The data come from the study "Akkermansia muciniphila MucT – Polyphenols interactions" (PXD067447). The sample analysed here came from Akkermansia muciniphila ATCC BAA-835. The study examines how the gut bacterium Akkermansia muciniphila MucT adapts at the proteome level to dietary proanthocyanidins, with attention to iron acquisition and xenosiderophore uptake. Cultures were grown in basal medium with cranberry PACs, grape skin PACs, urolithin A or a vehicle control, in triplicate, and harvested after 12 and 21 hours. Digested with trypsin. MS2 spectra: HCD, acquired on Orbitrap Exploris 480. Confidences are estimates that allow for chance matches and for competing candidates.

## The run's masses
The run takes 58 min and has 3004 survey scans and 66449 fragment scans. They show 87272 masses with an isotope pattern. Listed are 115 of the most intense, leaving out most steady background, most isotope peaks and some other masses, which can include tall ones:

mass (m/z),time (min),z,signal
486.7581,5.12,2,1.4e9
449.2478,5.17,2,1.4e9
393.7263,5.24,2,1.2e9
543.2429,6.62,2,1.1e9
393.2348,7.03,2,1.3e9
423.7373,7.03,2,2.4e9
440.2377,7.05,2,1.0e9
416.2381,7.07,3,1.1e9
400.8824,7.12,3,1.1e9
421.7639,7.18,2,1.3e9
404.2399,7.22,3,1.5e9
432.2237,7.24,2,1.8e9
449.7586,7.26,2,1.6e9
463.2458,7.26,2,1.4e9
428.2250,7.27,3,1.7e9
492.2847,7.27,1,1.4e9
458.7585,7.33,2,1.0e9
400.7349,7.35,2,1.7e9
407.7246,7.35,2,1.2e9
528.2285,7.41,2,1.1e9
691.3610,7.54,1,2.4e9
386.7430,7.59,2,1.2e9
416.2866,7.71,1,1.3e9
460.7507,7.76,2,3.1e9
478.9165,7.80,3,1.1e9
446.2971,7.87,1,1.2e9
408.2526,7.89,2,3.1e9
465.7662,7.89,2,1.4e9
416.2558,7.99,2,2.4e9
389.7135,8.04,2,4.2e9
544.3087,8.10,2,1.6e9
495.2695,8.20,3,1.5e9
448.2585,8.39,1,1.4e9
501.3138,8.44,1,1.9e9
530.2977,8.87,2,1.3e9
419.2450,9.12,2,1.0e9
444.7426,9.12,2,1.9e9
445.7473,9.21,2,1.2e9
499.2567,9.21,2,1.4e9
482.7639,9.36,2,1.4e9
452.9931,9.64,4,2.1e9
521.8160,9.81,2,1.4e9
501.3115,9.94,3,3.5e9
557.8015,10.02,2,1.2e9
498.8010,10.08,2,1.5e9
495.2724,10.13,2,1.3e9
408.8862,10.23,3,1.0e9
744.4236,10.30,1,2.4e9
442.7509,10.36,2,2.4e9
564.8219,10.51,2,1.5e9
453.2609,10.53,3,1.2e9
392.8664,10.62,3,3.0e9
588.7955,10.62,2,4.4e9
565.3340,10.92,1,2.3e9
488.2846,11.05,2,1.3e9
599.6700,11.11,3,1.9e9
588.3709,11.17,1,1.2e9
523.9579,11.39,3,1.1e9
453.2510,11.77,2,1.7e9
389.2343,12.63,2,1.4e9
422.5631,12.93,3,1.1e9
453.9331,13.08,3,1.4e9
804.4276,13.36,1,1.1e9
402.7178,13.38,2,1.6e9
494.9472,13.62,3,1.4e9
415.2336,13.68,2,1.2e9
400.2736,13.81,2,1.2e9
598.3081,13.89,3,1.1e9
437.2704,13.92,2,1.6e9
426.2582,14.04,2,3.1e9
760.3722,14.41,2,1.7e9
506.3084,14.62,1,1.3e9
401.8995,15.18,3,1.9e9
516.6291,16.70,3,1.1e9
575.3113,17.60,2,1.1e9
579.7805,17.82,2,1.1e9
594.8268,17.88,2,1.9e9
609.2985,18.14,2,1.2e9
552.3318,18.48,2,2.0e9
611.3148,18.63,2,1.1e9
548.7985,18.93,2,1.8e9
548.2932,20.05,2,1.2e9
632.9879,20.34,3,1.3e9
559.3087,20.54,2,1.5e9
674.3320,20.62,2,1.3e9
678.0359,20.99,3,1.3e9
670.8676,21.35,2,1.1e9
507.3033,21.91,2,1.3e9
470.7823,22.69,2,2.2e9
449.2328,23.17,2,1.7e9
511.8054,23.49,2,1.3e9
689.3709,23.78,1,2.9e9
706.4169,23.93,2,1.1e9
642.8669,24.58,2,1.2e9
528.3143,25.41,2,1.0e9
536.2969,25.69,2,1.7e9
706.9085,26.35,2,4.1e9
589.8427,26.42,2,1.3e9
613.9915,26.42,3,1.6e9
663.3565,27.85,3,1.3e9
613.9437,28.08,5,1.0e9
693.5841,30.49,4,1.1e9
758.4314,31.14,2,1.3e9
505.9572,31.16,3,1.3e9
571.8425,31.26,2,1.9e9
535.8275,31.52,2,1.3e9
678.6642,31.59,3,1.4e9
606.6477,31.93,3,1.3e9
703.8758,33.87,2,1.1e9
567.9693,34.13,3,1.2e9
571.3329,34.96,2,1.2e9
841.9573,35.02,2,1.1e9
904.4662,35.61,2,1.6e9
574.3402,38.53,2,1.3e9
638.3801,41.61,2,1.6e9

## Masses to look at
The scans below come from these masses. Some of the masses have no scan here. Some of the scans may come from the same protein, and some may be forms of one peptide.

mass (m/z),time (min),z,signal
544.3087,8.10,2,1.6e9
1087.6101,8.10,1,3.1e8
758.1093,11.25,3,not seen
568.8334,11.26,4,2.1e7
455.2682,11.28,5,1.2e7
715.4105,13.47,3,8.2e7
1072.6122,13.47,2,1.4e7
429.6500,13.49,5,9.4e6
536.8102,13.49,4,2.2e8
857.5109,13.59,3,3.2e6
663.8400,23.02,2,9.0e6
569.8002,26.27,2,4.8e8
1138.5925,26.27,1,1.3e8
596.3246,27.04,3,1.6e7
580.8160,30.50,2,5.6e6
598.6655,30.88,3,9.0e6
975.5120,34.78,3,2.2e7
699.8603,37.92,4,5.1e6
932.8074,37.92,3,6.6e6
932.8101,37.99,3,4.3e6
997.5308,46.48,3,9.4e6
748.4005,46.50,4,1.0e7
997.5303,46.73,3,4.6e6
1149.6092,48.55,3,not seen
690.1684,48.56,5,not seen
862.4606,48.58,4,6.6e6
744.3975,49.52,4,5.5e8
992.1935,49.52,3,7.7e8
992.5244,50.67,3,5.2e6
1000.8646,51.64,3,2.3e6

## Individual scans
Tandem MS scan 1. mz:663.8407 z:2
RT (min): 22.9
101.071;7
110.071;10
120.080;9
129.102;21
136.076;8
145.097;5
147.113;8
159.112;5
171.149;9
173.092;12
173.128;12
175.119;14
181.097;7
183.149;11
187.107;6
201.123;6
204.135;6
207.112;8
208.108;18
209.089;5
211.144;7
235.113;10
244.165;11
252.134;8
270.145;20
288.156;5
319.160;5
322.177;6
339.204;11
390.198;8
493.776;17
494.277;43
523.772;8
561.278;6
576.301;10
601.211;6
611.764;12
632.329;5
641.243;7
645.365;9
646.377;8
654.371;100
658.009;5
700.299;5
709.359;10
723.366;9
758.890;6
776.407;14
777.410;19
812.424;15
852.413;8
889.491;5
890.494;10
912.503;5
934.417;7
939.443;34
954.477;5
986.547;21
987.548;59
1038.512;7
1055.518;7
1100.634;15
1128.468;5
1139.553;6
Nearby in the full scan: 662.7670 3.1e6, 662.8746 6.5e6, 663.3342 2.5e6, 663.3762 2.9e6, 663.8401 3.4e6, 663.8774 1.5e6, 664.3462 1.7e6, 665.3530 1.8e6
Fragment ions: 147.113: y1, 204.135: y2, 319.160: y3, 390.198: y4, 576.301: y6, 723.366: y7, 852.413: y8, 939.443: y9, 1038.512: y10, 1139.553: y11, 187.107: b2, 288.156: b3, 129.102: y1-H2O, 561.278: y11-H2O++, 270.145: b3-H2O, 159.112: a2, 120.080: Imm-F
Candidates:
1) VSTVSEFSVADGK selected as M+1 (probable)
Looks chimeric with: QPIPLMENVKR (2+), giving 175.119: y1, 339.204: b3, 645.365: y5, 776.407: y6, 889.491: y7, 986.547: y8

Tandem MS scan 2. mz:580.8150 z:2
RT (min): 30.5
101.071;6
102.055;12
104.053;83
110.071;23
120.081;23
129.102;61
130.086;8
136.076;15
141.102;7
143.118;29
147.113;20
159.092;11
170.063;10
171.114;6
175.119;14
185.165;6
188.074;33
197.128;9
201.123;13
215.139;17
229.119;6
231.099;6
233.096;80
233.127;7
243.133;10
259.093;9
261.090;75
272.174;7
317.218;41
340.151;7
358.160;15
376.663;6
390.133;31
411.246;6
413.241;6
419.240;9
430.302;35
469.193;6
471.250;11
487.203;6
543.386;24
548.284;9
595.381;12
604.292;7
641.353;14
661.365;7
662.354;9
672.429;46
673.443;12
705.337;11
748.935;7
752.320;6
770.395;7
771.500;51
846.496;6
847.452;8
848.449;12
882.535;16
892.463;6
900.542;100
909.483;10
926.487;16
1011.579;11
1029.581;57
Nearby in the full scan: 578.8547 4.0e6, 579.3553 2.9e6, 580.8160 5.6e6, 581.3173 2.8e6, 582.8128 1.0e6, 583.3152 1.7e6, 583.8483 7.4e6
Fragment ions: 147.113: y1, 317.218: y3, 430.302: y4, 543.386: y5, 672.429: y6, 771.500: y7, 900.542: y8, 1029.581: y9, 261.090: b2, 390.133: b3, 129.102: y1-H2O, 130.086: y1-NH3, 882.535: y8-H2O, 1011.579: y9-H2O, 233.096: a2, 143.118: internal IG-CO, 171.114: internal IG, 201.123: internal EV-CO, 215.139: internal EI-CO, 229.119: internal EV, 231.099: internal EE-CO, 243.133: internal EI, 259.093: internal EE, 340.151: internal EEV-H2O, 358.160: internal EEV, 413.241: internal EIIG, 487.203: internal EEVE, 102.055: Imm-E, 104.053: Imm-M
Candidates:
1) MEEVEIIGIK (secure)

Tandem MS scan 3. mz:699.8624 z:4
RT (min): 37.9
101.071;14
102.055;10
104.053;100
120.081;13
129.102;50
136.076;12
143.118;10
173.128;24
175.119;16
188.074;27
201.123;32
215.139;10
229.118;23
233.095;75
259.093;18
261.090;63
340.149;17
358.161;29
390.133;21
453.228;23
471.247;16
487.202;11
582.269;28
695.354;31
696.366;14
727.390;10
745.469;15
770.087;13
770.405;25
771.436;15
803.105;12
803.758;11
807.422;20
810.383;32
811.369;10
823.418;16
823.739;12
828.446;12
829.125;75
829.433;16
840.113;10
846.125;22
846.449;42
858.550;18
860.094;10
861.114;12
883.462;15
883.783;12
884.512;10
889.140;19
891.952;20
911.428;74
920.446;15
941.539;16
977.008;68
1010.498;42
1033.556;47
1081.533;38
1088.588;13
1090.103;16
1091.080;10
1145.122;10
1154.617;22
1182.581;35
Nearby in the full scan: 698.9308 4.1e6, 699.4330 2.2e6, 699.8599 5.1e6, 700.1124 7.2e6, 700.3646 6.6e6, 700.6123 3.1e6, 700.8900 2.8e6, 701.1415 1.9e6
Fragment ions: 175.119: y1, 453.228: y3, 582.269: y4, 695.354: y5, 810.383: y6, 911.428: y7, 1010.498: y8, 1081.533: y9, 1182.581: y10, 770.405: y13++, 891.952: y15++, 977.008: y17++, 1033.556: y18++, 1090.103: y19++, 1154.617: y20++, 770.087: y20+++, 803.105: y21+++, 846.125: y22+++, 889.140: y23+++, 261.090: b2, 390.133: b3, 233.095: a2, 173.128: internal VT-CO, 201.123: internal VT, 229.118: internal EV, 259.093: internal EE, 340.149: internal EEV-H2O, 358.161: internal EEV, 471.247: internal EVEI, 487.202: internal EEVE, 101.071: Imm-Q, 102.055: Imm-E, 104.053: Imm-M, 120.081: Imm-F
Candidates:
1) MEEVEIIGIKDTQKTAVTDIEMFR (secure)

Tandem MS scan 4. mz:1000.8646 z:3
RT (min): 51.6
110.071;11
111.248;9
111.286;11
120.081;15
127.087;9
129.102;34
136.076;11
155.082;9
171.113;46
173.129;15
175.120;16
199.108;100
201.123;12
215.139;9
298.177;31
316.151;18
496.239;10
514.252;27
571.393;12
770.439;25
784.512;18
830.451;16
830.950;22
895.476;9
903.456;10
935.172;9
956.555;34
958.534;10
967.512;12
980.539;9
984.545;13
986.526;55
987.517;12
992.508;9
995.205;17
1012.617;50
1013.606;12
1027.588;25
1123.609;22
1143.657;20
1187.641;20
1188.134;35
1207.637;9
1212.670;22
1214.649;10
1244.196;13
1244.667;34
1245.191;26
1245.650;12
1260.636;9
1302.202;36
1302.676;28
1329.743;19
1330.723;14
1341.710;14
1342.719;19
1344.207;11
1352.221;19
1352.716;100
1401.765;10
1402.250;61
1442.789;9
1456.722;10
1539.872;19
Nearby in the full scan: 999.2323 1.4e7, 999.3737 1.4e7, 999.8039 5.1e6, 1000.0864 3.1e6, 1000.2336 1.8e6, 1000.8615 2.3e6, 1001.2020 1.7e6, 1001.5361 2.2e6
Fragment ions: 175.120: y1, 571.393: y5, 784.512: y7, 956.555: y9, 1027.588: y10, 1212.670: y12, 1341.710: y13, 1456.722: y14, 1187.641: y21++, 1244.196: y22++, 1352.221: y24++, 1401.765: y25++, 199.108: b2, 298.177: b3, 514.252: b5, 830.451: b14++, 987.517: b17++, 496.239: b5-H2O, 171.113: a2, 995.205: precursor-NH3+++, 316.151: internal VTD, 120.081: Imm-F, 830.950: b14++ isotope, 1188.134: y21++ isotope, 1342.719: y13 isotope
Candidates:
1) [+26.0157]-TAVTDIEMFRKLLDEGQAGDNVGLLLR (outside chance)

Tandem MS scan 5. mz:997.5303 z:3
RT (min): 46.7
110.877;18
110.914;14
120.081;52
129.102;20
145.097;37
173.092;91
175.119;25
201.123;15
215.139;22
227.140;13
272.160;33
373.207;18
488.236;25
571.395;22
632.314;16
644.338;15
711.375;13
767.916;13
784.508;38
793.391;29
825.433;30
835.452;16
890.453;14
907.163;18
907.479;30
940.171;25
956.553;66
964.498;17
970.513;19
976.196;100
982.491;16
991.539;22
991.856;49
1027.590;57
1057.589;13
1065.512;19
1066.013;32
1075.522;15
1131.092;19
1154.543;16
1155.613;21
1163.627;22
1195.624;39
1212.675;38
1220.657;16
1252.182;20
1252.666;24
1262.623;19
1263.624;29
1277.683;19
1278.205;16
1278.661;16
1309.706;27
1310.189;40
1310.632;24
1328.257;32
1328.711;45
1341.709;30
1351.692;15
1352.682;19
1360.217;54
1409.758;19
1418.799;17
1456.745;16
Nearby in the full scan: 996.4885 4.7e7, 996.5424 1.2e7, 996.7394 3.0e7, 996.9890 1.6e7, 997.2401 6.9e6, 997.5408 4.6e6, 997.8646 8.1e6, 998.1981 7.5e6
Fragment ions: 175.119: y1, 571.395: y5, 784.508: y7, 956.553: y9, 1027.590: y10, 1212.675: y12, 1341.709: y13, 1456.745: y14, 1057.589: y19++, 1131.092: y20++, 1195.624: y21++, 1252.182: y22++, 1309.706: y23++, 1360.217: y24++, 1409.758: y25++, 173.092: b2, 272.160: b3, 373.207: b4, 488.236: b5, 711.375: b12++, 767.916: b13++, 825.433: b14++, 982.491: b17++, 1163.627: y21-CH4SO++, 1277.683: y23-CH4SO++, 1351.692: y24-NH3++, 145.097: a2, 976.196: precursor-CH4SO+++, 991.539: precursor-H2O+++, 991.856: precursor-NH3+++, 201.123: internal VT, 120.081: Imm-F
Candidates:
1) TAVTDIEM[+15.9949]FRKLLDEGQAGDNVGLLLR (secure)

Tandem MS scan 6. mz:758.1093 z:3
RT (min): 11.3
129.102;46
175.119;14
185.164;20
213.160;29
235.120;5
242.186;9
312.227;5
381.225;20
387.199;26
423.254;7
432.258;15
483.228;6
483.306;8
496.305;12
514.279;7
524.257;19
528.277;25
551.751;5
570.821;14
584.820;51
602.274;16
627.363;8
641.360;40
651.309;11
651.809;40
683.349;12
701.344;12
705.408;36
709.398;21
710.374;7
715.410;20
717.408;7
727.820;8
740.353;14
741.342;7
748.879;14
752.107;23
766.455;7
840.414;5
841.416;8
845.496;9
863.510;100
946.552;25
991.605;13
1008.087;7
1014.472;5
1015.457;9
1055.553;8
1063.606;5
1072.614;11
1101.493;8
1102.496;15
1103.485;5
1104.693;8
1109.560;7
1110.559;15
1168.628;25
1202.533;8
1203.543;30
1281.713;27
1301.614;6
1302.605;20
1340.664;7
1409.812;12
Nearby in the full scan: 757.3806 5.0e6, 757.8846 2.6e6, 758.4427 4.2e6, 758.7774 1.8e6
Fragment ions: 381.225: y3, 766.455: y7, 863.510: y8, 432.258: y8++, 991.605: y9, 496.305: y9++, 1104.693: y10, 1008.087: y18++, 1072.614: y19++, 715.410: y19+++, 1055.553: b9, 528.277: b9++, 1168.628: b10, 584.820: b10++, 1281.713: b11, 641.360: b11++, 1409.812: b12, 705.408: b12++, 946.552: b17++, 1063.606: b19++, 129.102: y1-H2O, 845.496: y8-H2O, 423.254: y8-H2O++, 235.120: b4-NH3++, 752.107: precursor-H2O+++, 185.164: internal VI-CO, 213.160: internal VI, 242.186: internal IK
Candidates:
1) KEDIERGQVIIKPGTVKPHK (probable)

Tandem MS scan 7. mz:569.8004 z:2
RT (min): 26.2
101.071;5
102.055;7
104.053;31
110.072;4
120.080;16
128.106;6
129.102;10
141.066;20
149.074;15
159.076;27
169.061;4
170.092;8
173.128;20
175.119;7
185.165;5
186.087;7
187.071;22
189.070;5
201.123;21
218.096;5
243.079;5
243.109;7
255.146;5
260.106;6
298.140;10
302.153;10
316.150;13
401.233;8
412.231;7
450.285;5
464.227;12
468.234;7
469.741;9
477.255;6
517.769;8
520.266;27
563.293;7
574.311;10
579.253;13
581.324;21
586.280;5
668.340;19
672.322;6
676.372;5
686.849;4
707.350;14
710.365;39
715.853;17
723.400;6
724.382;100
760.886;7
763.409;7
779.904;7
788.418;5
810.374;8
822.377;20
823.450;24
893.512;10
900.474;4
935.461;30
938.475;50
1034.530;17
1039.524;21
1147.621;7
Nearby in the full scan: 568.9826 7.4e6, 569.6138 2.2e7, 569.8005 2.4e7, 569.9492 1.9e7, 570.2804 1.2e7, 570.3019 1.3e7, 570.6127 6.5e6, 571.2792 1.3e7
Fragment ions: 450.285: y3, 581.324: y4, 710.365: y5, 823.450: y6, 412.231: y6++, 938.475: y7, 469.741: y7++, 1039.524: y8, 520.266: y8++, 201.123: b2, 316.150: b3, 129.102: y1-H2O, 298.140: b3-H2O, 173.128: a2, 102.055: Imm-E, 104.053: Imm-M, 120.080: Imm-F
Candidates:
1) VTDIEMFRK (secure)

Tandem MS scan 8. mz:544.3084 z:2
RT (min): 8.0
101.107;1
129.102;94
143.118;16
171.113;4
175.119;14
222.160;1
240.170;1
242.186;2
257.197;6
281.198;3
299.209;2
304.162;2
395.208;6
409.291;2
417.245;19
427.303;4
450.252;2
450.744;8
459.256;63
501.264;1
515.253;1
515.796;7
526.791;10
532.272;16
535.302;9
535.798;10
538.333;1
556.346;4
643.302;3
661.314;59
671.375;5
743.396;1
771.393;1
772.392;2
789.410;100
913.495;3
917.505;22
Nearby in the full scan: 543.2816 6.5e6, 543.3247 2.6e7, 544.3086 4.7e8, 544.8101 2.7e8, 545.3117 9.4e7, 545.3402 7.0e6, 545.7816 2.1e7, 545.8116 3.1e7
Fragment ions: 175.119: y1, 304.162: y2, 417.245: y3, 532.272: y4, 661.314: y5, 789.410: y6, 395.208: y6++, 917.505: y7, 459.256: y7++, 515.796: y8++, 171.113: b2, 299.209: b3, 427.303: b4, 556.346: b5, 671.375: b6, 913.495: b8, 643.302: y5-H2O, 771.393: y6-H2O, 450.252: y7-H2O++, 450.744: y7-NH3++, 281.198: b3-H2O, 409.291: b4-H2O, 538.333: b5-H2O, 143.118: a2, 535.302: precursor-H2O++, 535.798: precursor-NH3++, 242.186: internal LK, 257.197: internal KK, 501.264: internal KKED, 101.107: Imm-K
Candidates:
1) GLKKEDIER (secure)

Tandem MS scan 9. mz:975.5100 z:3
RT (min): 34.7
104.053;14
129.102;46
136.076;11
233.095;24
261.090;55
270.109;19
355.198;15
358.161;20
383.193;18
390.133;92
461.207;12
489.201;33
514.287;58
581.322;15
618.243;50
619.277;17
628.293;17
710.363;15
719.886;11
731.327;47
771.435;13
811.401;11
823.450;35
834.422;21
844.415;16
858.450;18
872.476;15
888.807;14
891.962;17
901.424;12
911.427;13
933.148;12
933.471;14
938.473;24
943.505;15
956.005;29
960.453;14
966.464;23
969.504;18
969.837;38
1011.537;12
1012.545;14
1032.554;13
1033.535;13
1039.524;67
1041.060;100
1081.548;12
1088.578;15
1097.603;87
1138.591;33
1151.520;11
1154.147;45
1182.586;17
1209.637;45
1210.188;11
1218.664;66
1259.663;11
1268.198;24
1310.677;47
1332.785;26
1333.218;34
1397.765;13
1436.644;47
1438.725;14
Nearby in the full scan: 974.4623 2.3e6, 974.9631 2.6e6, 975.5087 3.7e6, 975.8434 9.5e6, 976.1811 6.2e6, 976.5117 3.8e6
Against scan 3, the neutral mass is about 128.09 Da heavier. Shared peaks include that scan's b2 and b3. Shifted by that mass: scan 3's y3 to 581.322 (y4 here), y4 to 710.363 (y5 here), y5 to 823.450 (y6 here), y6 to 938.473 (y7 here), y7 to 1039.524 (y8 here).
Fragment ions: 581.322: y4, 710.363: y5, 823.450: y6, 938.473: y7, 1039.524: y8, 1138.591: y9, 1209.637: y10, 1310.677: y11, 719.886: y12++, 891.962: y15++, 956.005: y16++, 1012.545: y17++, 1041.060: y18++, 1097.603: y19++, 1154.147: y20++, 1218.664: y21++, 1268.198: y22++, 261.090: b2, 390.133: b3, 489.201: b4, 618.243: b5, 731.327: b6, 844.415: b7, 901.424: b8, 858.450: b15++, 943.505: b17++, 129.102: y1-H2O, 1032.554: y18-NH3++, 1088.578: y19-H2O++, 233.095: a2, 461.207: a4, 969.504: precursor-H2O+++, 969.837: precursor-NH3+++, 358.161: internal EEV, 104.053: Imm-M
Candidates:
1) MEEVEIIGIKDTQKTAVTDIEMFRK (secure)

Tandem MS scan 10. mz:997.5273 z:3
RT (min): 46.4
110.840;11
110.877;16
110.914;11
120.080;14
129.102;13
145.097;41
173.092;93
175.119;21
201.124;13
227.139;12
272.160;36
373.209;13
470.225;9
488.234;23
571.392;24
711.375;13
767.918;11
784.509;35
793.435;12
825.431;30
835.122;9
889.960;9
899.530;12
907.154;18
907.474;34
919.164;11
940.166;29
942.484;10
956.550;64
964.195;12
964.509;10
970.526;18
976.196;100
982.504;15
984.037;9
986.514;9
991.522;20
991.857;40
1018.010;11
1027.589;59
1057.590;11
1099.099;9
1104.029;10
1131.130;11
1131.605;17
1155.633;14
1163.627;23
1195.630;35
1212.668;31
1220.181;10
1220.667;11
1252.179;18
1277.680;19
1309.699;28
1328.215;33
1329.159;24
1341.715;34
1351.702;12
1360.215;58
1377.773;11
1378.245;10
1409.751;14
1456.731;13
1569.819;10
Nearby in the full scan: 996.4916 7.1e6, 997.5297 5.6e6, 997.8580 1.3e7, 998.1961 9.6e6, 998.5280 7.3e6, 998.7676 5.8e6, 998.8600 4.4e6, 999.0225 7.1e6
The same precursor as scan 5 and at about the same time. Recurring here: that scan's y13, y14, y19++, y21++, y22++, y23++, y24++ and y25++.
Fragment ions: 175.119: y1, 571.392: y5, 784.509: y7, 899.530: y8, 956.550: y9, 1027.589: y10, 1155.633: y11, 1212.668: y12, 1341.715: y13, 1456.731: y14, 1569.819: y15, 1057.590: y19++, 1195.630: y21++, 1252.179: y22++, 1309.699: y23++, 1360.215: y24++, 1409.751: y25++, 940.166: y25+++, 173.092: b2, 272.160: b3, 373.209: b4, 488.234: b5, 711.375: b12++, 767.918: b13++, 825.431: b14++, 889.960: b15++, 982.504: b17++, 1018.010: b18++, 1104.029: b20++, 1163.627: y21-CH4SO++, 1277.680: y23-CH4SO++, 1328.215: y24-CH4SO++, 1351.702: y24-NH3++, 470.225: b5-H2O, 145.097: a2, 976.196: precursor-CH4SO+++, 991.522: precursor-H2O+++, 991.857: precursor-NH3+++, 201.124: internal VT, 120.080: Imm-F
Candidates:
1) TAVTDIEM[+15.9949]FRKLLDEGQAGDNVGLLLR (secure)

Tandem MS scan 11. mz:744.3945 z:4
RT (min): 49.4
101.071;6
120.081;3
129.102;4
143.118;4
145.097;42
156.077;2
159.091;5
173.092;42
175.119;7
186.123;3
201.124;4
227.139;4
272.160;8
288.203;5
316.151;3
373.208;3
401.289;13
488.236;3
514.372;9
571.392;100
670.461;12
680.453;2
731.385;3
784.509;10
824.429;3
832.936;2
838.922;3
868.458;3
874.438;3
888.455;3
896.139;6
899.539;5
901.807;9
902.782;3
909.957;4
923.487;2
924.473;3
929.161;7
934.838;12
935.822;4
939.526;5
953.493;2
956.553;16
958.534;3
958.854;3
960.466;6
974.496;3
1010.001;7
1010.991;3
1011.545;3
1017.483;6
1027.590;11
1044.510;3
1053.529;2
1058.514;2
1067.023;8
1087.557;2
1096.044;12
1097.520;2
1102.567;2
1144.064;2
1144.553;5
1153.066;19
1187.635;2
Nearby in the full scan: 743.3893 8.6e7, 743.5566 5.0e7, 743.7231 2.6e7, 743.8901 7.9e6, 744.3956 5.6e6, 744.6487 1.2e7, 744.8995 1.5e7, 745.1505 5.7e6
Against scan 10, this peptide measures about 16.01 Da lighter. The peaks in common include that scan's b4, b5, y1, y5, y7, y8, y9 and y10. Moved by the same mass, divided by the ion's charge: scan 10's b17++ to 974.496, b20++ to 1096.044, y21++ to 1187.635, y25+++ to 934.838.
Fragment ions: 175.119: y1, 288.203: y2, 401.289: y3, 514.372: y4, 571.392: y5, 670.461: y6, 784.509: y7, 899.539: y8, 956.553: y9, 1027.590: y10, 1187.635: y21++, 901.807: y24+++, 934.838: y25+++, 173.092: b2, 272.160: b3, 373.208: b4, 488.236: b5, 974.496: b17++, 1096.044: b20++, 1153.066: b21++, 939.526: y9-NH3, 1144.064: b21-H2O++, 1144.553: b21-NH3++, 145.097: a2, 201.124: internal VT, 316.151: internal VTD, 101.071: Imm-Q, 120.081: Imm-F
Candidates:
1) TAVTDIEMFRKLLDEGQAGDNVGLLLR (secure)

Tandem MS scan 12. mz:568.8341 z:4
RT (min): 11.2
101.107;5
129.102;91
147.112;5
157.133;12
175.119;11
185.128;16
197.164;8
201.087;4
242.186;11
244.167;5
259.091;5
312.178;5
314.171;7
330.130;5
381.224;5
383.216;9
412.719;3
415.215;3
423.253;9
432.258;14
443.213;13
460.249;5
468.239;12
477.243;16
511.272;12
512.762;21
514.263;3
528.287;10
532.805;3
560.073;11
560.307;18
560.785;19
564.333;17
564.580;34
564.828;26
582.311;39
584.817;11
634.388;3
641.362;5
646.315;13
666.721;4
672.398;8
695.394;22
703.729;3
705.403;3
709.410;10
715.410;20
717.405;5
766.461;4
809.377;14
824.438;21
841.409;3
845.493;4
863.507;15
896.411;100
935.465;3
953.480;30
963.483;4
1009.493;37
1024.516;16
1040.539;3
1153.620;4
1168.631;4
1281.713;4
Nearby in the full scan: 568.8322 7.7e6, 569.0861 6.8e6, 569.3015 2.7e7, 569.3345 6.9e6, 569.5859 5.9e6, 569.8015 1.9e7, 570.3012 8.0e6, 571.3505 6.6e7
The same neutral mass as scan 6, at another charge and at about the same time. Shared peaks include scan 6's b11, b11++, b12++, y3, y7, y8, y8++ and y19+++.
Fragment ions: 147.112: y1, 381.224: y3, 766.461: y7, 863.507: y8, 432.258: y8++, 672.398: y18+++, 715.410: y19+++, 1168.631: b10, 584.817: b10++, 1281.713: b11, 641.362: b11++, 705.403: b12++, 709.410: b19+++, 129.102: y1-H2O, 845.493: y8-H2O, 423.253: y8-H2O++, 468.239: b4-H2O, 101.107: a1, 564.333: precursor-H2O++++, 564.580: precursor-NH3++++, 514.263: internal DIER, 564.828: precursor-NH3++++ isotope
Candidates:
1) KEDIERGQVIIKPGTVKPHK (probable)
Looks chimeric with: IAEEIAQAHR (2+), giving 175.119: y1, 185.128: b2, 312.178: y2, 314.171: b3, 383.216: y3, 443.213: b4, 511.272: y4, 582.311: y5, 695.394: y6, 824.438: y7, 953.480: y8, 963.483: b9, 1024.516: y9

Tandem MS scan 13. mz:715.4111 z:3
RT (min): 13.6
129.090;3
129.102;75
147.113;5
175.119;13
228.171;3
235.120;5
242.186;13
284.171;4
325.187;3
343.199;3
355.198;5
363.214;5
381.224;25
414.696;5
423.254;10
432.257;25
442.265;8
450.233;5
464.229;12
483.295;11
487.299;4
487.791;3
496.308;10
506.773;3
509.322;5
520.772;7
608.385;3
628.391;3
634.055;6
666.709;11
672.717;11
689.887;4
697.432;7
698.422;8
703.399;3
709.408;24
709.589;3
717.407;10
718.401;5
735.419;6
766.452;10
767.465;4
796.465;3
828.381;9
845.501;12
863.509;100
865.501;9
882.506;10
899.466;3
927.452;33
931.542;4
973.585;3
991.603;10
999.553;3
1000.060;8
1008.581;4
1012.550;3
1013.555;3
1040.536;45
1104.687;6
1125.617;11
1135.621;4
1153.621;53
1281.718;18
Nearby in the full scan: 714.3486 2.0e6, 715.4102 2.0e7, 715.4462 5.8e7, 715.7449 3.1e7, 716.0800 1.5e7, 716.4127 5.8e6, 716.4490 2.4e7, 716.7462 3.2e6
Against scan 6, the neutral mass is about 128.09 Da lighter. Recurring here: that scan's y3, y7, y8, y8++, y9, y9++ and y10. Shifted by that mass, divided by the ion's charge: that scan's b9 to 927.452 (b8 here), b9++ to 464.229 (b8++ here), b10 to 1040.536 (b9 here), b10++ to 520.772 (b9++ here), b11 to 1153.621 (b10 here).
Fragment ions: 147.113: y1, 284.171: y2, 381.224: y3, 509.322: y4, 608.385: y5, 766.452: y7, 863.509: y8, 432.257: y8++, 991.603: y9, 496.308: y9++, 1104.687: y10, 634.055: y17+++, 828.381: b7, 414.696: b7++, 927.452: b8, 464.229: b8++, 1040.536: b9, 520.772: b9++, 1153.621: b10, 1281.718: b11, 689.887: b12++, 718.401: b13++, 882.506: b16++, 999.553: b18++, 129.102: y1-H2O, 363.214: y3-H2O, 845.501: y8-H2O, 423.254: y8-H2O++, 973.585: y9-H2O, 487.299: y9-H2O++, 487.791: y9-NH3++, 709.408: precursor-H2O+++, 228.171: internal VK, 235.120: internal PH, 242.186: internal IK, 355.198: internal PGTV, 483.295: internal PGTVK
Candidates:
1) EDIERGQVIIKPGTVKPHK (secure)

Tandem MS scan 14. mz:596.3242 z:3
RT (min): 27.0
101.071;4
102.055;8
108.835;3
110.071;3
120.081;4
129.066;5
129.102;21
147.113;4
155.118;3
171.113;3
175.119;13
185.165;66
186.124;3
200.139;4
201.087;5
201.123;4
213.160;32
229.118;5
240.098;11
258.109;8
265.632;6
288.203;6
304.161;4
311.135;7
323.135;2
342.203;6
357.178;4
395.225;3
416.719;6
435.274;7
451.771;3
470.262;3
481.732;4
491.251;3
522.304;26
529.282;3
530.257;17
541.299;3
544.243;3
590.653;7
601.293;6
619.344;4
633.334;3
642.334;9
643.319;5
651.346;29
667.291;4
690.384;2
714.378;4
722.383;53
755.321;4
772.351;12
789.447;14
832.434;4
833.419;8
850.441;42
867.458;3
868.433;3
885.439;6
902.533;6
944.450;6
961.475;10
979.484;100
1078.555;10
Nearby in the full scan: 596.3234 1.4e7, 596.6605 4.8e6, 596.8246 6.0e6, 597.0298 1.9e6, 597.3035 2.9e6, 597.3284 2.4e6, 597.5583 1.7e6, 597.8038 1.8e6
Fragment ions: nothing assigned
Candidates: not identified

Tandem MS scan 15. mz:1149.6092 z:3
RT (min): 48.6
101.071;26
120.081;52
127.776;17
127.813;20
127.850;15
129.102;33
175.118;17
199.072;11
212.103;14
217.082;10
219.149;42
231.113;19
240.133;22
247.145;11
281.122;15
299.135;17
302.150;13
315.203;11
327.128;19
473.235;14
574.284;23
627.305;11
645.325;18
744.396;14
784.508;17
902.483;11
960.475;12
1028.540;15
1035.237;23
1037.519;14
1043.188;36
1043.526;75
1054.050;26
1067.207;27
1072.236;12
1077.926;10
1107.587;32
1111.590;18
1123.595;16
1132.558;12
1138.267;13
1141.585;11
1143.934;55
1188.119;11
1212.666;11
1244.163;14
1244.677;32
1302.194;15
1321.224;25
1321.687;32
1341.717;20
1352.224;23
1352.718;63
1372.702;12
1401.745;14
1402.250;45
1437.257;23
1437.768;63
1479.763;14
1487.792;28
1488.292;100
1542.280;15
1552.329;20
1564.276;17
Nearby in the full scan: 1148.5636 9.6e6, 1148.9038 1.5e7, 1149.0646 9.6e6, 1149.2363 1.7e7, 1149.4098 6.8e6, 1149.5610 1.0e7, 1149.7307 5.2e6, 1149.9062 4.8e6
Relative to scan 11, the neutral mass is about 472.26 Da heavier. Shared peaks include that scan's y1 and y7. Moved by the same mass: scan 11's b5 to 960.475 (b9 here).
Fragment ions: 175.118: y1, 784.508: y7, 1212.666: y12, 1341.717: y13, 1244.163: y22++, 1352.224: y24++, 1401.745: y25++, 1437.257: y26++, 1487.792: y27++, 217.082: b2, 473.235: b4, 574.284: b5, 645.325: b6, 744.396: b7, 960.475: b9, 199.072: b2-H2O, 327.128: b3-H2O, 627.305: b6-H2O, 1143.934: precursor-NH3+++, 101.071: Imm-Q, 120.081: Imm-F, 1352.718: y24++ isotope, 1437.768: y26++ isotope
Candidates:
1) DTQKTAVTDIEMFRKLLDEGQAGDNVGLLLR (probable)

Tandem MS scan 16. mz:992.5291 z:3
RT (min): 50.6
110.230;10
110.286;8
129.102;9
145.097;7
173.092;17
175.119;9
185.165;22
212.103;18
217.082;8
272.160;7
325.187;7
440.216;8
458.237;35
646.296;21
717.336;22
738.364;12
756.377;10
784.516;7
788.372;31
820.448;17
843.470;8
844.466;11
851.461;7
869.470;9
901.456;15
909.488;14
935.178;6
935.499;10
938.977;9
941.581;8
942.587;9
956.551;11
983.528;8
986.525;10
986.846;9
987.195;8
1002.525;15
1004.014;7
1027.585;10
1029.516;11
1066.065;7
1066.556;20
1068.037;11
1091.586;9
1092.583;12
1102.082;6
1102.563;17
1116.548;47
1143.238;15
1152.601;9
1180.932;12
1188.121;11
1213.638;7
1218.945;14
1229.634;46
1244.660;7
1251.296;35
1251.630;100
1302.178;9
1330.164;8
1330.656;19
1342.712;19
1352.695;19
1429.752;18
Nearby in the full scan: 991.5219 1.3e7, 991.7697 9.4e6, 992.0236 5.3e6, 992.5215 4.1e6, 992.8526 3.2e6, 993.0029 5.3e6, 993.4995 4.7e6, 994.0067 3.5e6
Relative to scan 11, this peptide measures about 1.02 Da heavier. The peaks in common include that scan's b2, b3, y1, y7, y9 and y10. Moved by the same mass, divided by the ion's charge: that scan's y21++ to 1188.121.
Fragment ions: 175.119: y1, 784.516: y7, 956.551: y9, 1027.585: y10, 1213.638: y12, 1342.712: y13, 1188.121: y21++, 1244.660: y22++, 1302.178: y23++, 1352.695: y24++, 173.092: b2, 272.160: b3, 901.456: b16-H2O++, 145.097: a2, 986.525: precursor-H2O+++, 986.846: precursor-NH3+++
Candidates:
1) TAVTDIEMFRKLLDEGQ[+0.9840]AGDNVGLLLR (favoured)

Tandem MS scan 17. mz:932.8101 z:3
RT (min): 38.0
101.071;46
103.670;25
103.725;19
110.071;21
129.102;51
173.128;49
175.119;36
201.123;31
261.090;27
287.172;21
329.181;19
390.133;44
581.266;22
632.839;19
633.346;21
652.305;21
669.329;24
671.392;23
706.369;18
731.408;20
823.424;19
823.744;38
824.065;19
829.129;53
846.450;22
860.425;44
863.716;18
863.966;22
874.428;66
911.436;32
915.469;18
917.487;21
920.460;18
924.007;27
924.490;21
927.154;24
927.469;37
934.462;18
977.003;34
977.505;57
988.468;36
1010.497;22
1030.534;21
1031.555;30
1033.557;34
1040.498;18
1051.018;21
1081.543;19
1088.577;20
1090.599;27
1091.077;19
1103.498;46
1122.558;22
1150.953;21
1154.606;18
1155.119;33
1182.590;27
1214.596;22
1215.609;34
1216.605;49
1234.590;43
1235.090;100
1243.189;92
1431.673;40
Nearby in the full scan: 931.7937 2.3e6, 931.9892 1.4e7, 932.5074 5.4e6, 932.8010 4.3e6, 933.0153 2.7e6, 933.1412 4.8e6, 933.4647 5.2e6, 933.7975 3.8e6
Same neutral mass as scan 3, at another charge and at about the same time. Shared peaks include scan 3's y1, y7, y8, y9, y10, y17++, y18++ and y20++.
Fragment ions: 175.119: y1, 911.436: y7, 1010.497: y8, 1081.543: y9, 1182.590: y10, 977.003: y17++, 1033.557: y18++, 1154.606: y20++, 261.090: b2, 390.133: b3, 101.071: Imm-Q, 977.505: y17++ isotope
Candidates:
1) MEEVEIIGIKDTQKTAVTDIEMFR (probable)

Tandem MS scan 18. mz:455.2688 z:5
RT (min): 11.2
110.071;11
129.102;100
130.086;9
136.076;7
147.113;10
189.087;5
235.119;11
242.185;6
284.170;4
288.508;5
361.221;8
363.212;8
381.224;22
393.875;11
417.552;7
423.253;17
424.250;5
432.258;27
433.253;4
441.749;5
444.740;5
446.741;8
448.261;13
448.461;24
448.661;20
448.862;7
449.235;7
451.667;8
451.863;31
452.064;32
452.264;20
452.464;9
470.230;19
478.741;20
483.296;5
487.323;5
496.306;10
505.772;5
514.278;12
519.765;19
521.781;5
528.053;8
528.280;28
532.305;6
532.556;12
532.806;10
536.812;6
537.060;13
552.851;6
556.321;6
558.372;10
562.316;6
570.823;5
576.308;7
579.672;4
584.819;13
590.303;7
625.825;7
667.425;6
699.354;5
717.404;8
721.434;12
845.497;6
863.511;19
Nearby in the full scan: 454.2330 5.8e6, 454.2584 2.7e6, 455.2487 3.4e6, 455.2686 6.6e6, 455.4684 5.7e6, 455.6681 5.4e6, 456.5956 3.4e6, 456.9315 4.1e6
Same neutral mass as scan 12, in a different charge state and at about the same time. The peaks in common include that scan's b10++, y1, y3, y8 and y8++.
Fragment ions: 147.113: y1, 284.170: y2, 381.224: y3, 863.511: y8, 432.258: y8++, 288.508: y8+++, 496.306: y9++, 552.851: y10++, 478.741: b8++, 528.280: b9++, 584.819: b10++, 129.102: y1-H2O, 130.086: y1-NH3, 363.212: y3-H2O, 845.497: y8-H2O, 423.253: y8-H2O++, 235.119: b4-NH3++, 470.230: b8-NH3++, 519.765: b9-NH3++, 576.308: b10-NH3++, 451.667: precursor-H2O^5, 451.863: precursor-NH3^5, 110.071: Imm-H, 452.064: precursor-NH3^5 isotope, 452.264: precursor-NH3^5 2nd isotope, 452.464: precursor-NH3^5 3rd isotope
Candidates:
1) KEDIERGQVIIKPGTVKPHK (probable)

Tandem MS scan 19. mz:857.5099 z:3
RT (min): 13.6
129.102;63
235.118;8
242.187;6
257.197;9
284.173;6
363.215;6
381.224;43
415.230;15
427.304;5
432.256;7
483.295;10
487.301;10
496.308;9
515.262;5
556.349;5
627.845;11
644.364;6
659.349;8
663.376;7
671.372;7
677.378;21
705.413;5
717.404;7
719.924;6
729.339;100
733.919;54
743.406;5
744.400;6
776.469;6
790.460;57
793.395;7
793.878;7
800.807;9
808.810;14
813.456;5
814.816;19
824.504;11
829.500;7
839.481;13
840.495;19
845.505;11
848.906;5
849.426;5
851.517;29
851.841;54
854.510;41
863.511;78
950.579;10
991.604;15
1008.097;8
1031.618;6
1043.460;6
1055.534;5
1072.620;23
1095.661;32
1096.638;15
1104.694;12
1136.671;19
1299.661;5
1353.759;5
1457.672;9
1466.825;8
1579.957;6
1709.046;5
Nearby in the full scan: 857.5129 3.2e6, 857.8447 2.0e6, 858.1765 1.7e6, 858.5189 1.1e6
Against scan 18, this peptide measures about 298.20 Da heavier. Recurring here: that scan's y2, y3, y8, y8++ and y9++. Shifted by that mass, divided by the ion's charge: that scan's b8++ to 627.845 (b11++ here), b9++ to 677.378 (b12++ here), b10++ to 733.919 (b13++ here).
Fragment ions: 284.173: y2, 381.224: y3, 863.511: y8, 432.256: y8++, 991.604: y9, 496.308: y9++, 1104.694: y10, 829.500: y15++, 950.579: y17++, 1008.097: y18++, 1072.620: y19++, 1136.671: y20++, 800.807: y21+++, 427.304: b4, 556.349: b5, 671.372: b6, 627.845: b11++, 1353.759: b12, 677.378: b12++, 1466.825: b13, 733.919: b13++, 790.460: b14++, 854.510: b15++, 1031.618: b19++, 1095.661: b20++, 129.102: y1-H2O, 363.215: y3-H2O, 845.505: y8-H2O, 487.301: y9-H2O++, 851.517: precursor-H2O+++, 851.841: precursor-NH3+++, 235.118: internal PH, 242.187: internal LK, 257.197: internal KK, 483.295: internal PGTVK
Candidates:
1) GLKKEDIERGQVIIKPGTVKPHK (secure)

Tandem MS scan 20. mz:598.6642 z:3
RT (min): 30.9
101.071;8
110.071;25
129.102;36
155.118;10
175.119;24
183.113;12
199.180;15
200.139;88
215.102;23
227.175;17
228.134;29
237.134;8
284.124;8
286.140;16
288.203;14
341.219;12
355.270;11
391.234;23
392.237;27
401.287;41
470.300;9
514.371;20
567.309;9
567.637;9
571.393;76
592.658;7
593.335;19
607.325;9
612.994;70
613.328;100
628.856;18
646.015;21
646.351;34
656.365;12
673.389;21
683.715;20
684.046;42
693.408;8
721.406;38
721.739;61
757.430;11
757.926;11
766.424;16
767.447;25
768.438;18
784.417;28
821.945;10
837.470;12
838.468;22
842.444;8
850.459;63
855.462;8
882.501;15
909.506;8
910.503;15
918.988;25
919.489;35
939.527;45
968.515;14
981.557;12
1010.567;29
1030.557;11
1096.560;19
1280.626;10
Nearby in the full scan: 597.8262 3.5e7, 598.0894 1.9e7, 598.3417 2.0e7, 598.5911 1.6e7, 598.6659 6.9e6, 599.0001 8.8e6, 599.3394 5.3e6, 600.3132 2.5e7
Relative to scan 11, this peptide measures about 1180.58 Da lighter. Shared peaks include scan 11's y1, y2, y3, y4 and y5.
Fragment ions: 175.119: y1, 288.203: y2, 401.287: y3, 514.371: y4, 571.393: y5, 882.501: y8, 939.527: y9, 1010.567: y10, 355.270: b3, 470.300: b4, 656.365: b6, 784.417: b7, 855.462: b8, 1280.626: b13, 592.658: precursor-H2O+++, 101.071: Imm-Q
Candidates:
1) KLLDEGQAGDN[-17.0265]VGLLLR (favoured)

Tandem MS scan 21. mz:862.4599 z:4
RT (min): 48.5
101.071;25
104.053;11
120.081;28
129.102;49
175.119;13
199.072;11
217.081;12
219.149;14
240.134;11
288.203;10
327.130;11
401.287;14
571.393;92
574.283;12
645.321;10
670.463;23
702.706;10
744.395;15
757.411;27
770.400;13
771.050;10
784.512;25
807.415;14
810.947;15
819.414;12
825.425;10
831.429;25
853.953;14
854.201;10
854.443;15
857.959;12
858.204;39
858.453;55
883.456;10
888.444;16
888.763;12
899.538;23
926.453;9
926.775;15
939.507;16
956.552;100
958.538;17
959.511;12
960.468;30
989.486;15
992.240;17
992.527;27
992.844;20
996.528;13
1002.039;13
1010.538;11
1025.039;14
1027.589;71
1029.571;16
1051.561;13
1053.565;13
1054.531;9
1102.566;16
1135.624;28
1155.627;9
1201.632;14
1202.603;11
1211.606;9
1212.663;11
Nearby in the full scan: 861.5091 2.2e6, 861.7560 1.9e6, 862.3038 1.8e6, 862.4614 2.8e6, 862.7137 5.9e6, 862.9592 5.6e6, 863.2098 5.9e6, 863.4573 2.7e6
The same neutral mass as scan 15, in a different charge state and at about the same time. Shared peaks include scan 15's b2, b5, b6, b7, b9, y1, y7 and y12.
Fragment ions: 175.119: y1, 288.203: y2, 401.287: y3, 571.393: y5, 670.463: y6, 784.512: y7, 899.538: y8, 956.552: y9, 1027.589: y10, 1155.627: y11, 1212.663: y12, 217.081: b2, 574.283: b5, 645.321: b6, 744.395: b7, 960.468: b9, 1202.603: b11, 939.507: b16++, 1053.565: b18++, 702.706: b18+++, 807.415: b21+++, 888.444: b24+++, 926.453: b25+++, 199.072: b2-H2O, 327.130: b3-H2O, 857.959: precursor-H2O++++, 858.204: precursor-NH3++++, 101.071: Imm-Q, 104.053: Imm-M, 120.081: Imm-F, 858.453: precursor-NH3++++ isotope
Candidates:
1) DTQKTAVTDIEMFRKLLDEGQAGDNVGLLLR (probable)

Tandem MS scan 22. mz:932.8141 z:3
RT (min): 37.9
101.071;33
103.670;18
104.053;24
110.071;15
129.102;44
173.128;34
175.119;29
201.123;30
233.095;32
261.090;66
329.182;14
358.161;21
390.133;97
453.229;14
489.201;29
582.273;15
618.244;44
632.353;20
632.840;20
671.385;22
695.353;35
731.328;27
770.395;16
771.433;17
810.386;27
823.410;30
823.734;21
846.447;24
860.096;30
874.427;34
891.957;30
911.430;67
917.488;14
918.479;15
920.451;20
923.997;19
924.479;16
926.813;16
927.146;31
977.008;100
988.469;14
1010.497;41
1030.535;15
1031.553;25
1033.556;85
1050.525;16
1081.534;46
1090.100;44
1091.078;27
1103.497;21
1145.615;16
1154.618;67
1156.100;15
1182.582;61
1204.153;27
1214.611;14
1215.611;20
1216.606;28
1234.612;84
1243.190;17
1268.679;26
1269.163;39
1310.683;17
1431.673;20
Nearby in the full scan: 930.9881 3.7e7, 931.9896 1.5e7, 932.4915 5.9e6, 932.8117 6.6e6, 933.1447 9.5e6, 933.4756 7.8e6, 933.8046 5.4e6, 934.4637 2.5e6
Same neutral mass as scan 3, in a different charge state and at about the same time. Shared peaks include that scan's y9, y10, y13++, y15++, y17++, y18++, y19++ and y20++.
Fragment ions: 175.119: y1, 453.229: y3, 582.273: y4, 695.353: y5, 810.386: y6, 911.430: y7, 1010.497: y8, 1081.534: y9, 1182.582: y10, 1310.683: y11, 770.395: y13++, 891.957: y15++, 977.008: y17++, 1033.556: y18++, 1090.100: y19++, 1154.618: y20++, 1204.153: y21++, 1268.679: y22++, 261.090: b2, 390.133: b3, 489.201: b4, 618.244: b5, 731.328: b6, 1145.615: y20-H2O++, 233.095: a2, 926.813: precursor-H2O+++, 173.128: internal VT-CO, 201.123: internal VT, 358.161: internal EEV, 101.071: Imm-Q, 104.053: Imm-M, 927.146: precursor-H2O+++ isotope
Candidates:
1) MEEVEIIGIKDTQKTAVTDIEMFR (secure)

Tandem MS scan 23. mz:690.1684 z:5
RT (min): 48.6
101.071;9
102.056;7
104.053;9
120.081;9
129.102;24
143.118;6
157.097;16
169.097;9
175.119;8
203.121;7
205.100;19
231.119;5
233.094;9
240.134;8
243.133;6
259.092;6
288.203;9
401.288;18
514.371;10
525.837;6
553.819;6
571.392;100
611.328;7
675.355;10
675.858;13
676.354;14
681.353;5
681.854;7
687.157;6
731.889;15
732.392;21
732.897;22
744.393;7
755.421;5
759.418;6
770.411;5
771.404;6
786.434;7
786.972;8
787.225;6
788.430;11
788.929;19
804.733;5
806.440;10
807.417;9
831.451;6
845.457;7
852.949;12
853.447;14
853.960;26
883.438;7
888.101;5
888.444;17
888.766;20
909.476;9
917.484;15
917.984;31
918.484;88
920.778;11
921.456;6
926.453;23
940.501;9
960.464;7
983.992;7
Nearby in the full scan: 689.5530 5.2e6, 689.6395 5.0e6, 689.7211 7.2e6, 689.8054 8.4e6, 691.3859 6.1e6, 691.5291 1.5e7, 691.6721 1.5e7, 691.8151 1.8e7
Same neutral mass as scan 15, in a different charge state and at about the same time. Shared peaks include that scan's b7, b9 and y1.
Fragment ions: 175.119: y1, 288.203: y2, 401.288: y3, 514.371: y4, 571.392: y5, 744.393: b7, 960.464: b9, 807.417: b21+++, 888.444: b24+++, 926.453: b25+++, 101.071: Imm-Q, 102.056: Imm-E, 104.053: Imm-M, 120.081: Imm-F
Candidates:
1) DTQKTAVTDIEMFRKLLDEGQAGDNVGLLLR (probable)

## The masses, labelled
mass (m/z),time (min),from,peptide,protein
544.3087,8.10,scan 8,GLKKEDIER,tuf
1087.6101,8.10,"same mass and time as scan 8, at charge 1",GLKKEDIER,tuf
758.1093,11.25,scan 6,KEDIERGQVIIKPGTVKPHK,tuf
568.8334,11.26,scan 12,KEDIERGQVIIKPGTVKPHK,tuf
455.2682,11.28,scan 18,KEDIERGQVIIKPGTVKPHK,tuf
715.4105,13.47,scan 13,EDIERGQVIIKPGTVKPHK,tuf
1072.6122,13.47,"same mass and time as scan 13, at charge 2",EDIERGQVIIKPGTVKPHK,tuf
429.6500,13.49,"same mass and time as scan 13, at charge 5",EDIERGQVIIKPGTVKPHK,tuf
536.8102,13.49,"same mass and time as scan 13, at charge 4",EDIERGQVIIKPGTVKPHK,tuf
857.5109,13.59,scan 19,GLKKEDIERGQVIIKPGTVKPHK,tuf
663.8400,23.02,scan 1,VSTVSEFSVADGK selected as M+1,rplD
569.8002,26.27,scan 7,VTDIEMFRK,tuf
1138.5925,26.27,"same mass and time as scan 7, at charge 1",VTDIEMFRK,tuf
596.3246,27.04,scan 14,unknown,-
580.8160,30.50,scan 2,MEEVEIIGIK,tuf
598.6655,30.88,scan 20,KLLDEGQAGDN[-17.0265]VGLLLR (uncertain),"tuf, if the peptide is right"
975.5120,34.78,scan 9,MEEVEIIGIKDTQKTAVTDIEMFRK,tuf
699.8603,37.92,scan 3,MEEVEIIGIKDTQKTAVTDIEMFR,tuf
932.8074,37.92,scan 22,MEEVEIIGIKDTQKTAVTDIEMFR,tuf
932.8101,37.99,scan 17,MEEVEIIGIKDTQKTAVTDIEMFR,tuf
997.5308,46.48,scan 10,TAVTDIEM[+15.9949]FRKLLDEGQAGDNVGLLLR,tuf
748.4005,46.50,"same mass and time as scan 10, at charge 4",TAVTDIEM[+15.9949]FRKLLDEGQAGDNVGLLLR,tuf
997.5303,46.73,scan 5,TAVTDIEM[+15.9949]FRKLLDEGQAGDNVGLLLR,tuf
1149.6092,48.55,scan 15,DTQKTAVTDIEMFRKLLDEGQAGDNVGLLLR,tuf
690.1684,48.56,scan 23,DTQKTAVTDIEMFRKLLDEGQAGDNVGLLLR,tuf
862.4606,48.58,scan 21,DTQKTAVTDIEMFRKLLDEGQAGDNVGLLLR,tuf
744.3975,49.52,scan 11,TAVTDIEMFRKLLDEGQAGDNVGLLLR,tuf
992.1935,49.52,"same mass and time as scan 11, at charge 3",TAVTDIEMFRKLLDEGQAGDNVGLLLR,tuf
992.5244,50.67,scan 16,TAVTDIEMFRKLLDEGQ[+0.9840]AGDNVGLLLR (uncertain),"tuf, if the peptide is right"
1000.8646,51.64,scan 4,[+26.0157]-TAVTDIEMFRKLLDEGQAGDNVGLLLR (only a guess),"tuf, if the peptide is right"

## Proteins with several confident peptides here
- Scans 2, 3, 5, 6, 7, 8, 9, 10, 11, 12, 13, 15, 17, 18, 19, 21, 22 and 23: 10 peptides of Elongation factor Tu (tuf, B2UQY9). These scans cover residues 240-303 of its 394 residues. Scans 4, 16 and 20 may belong here too.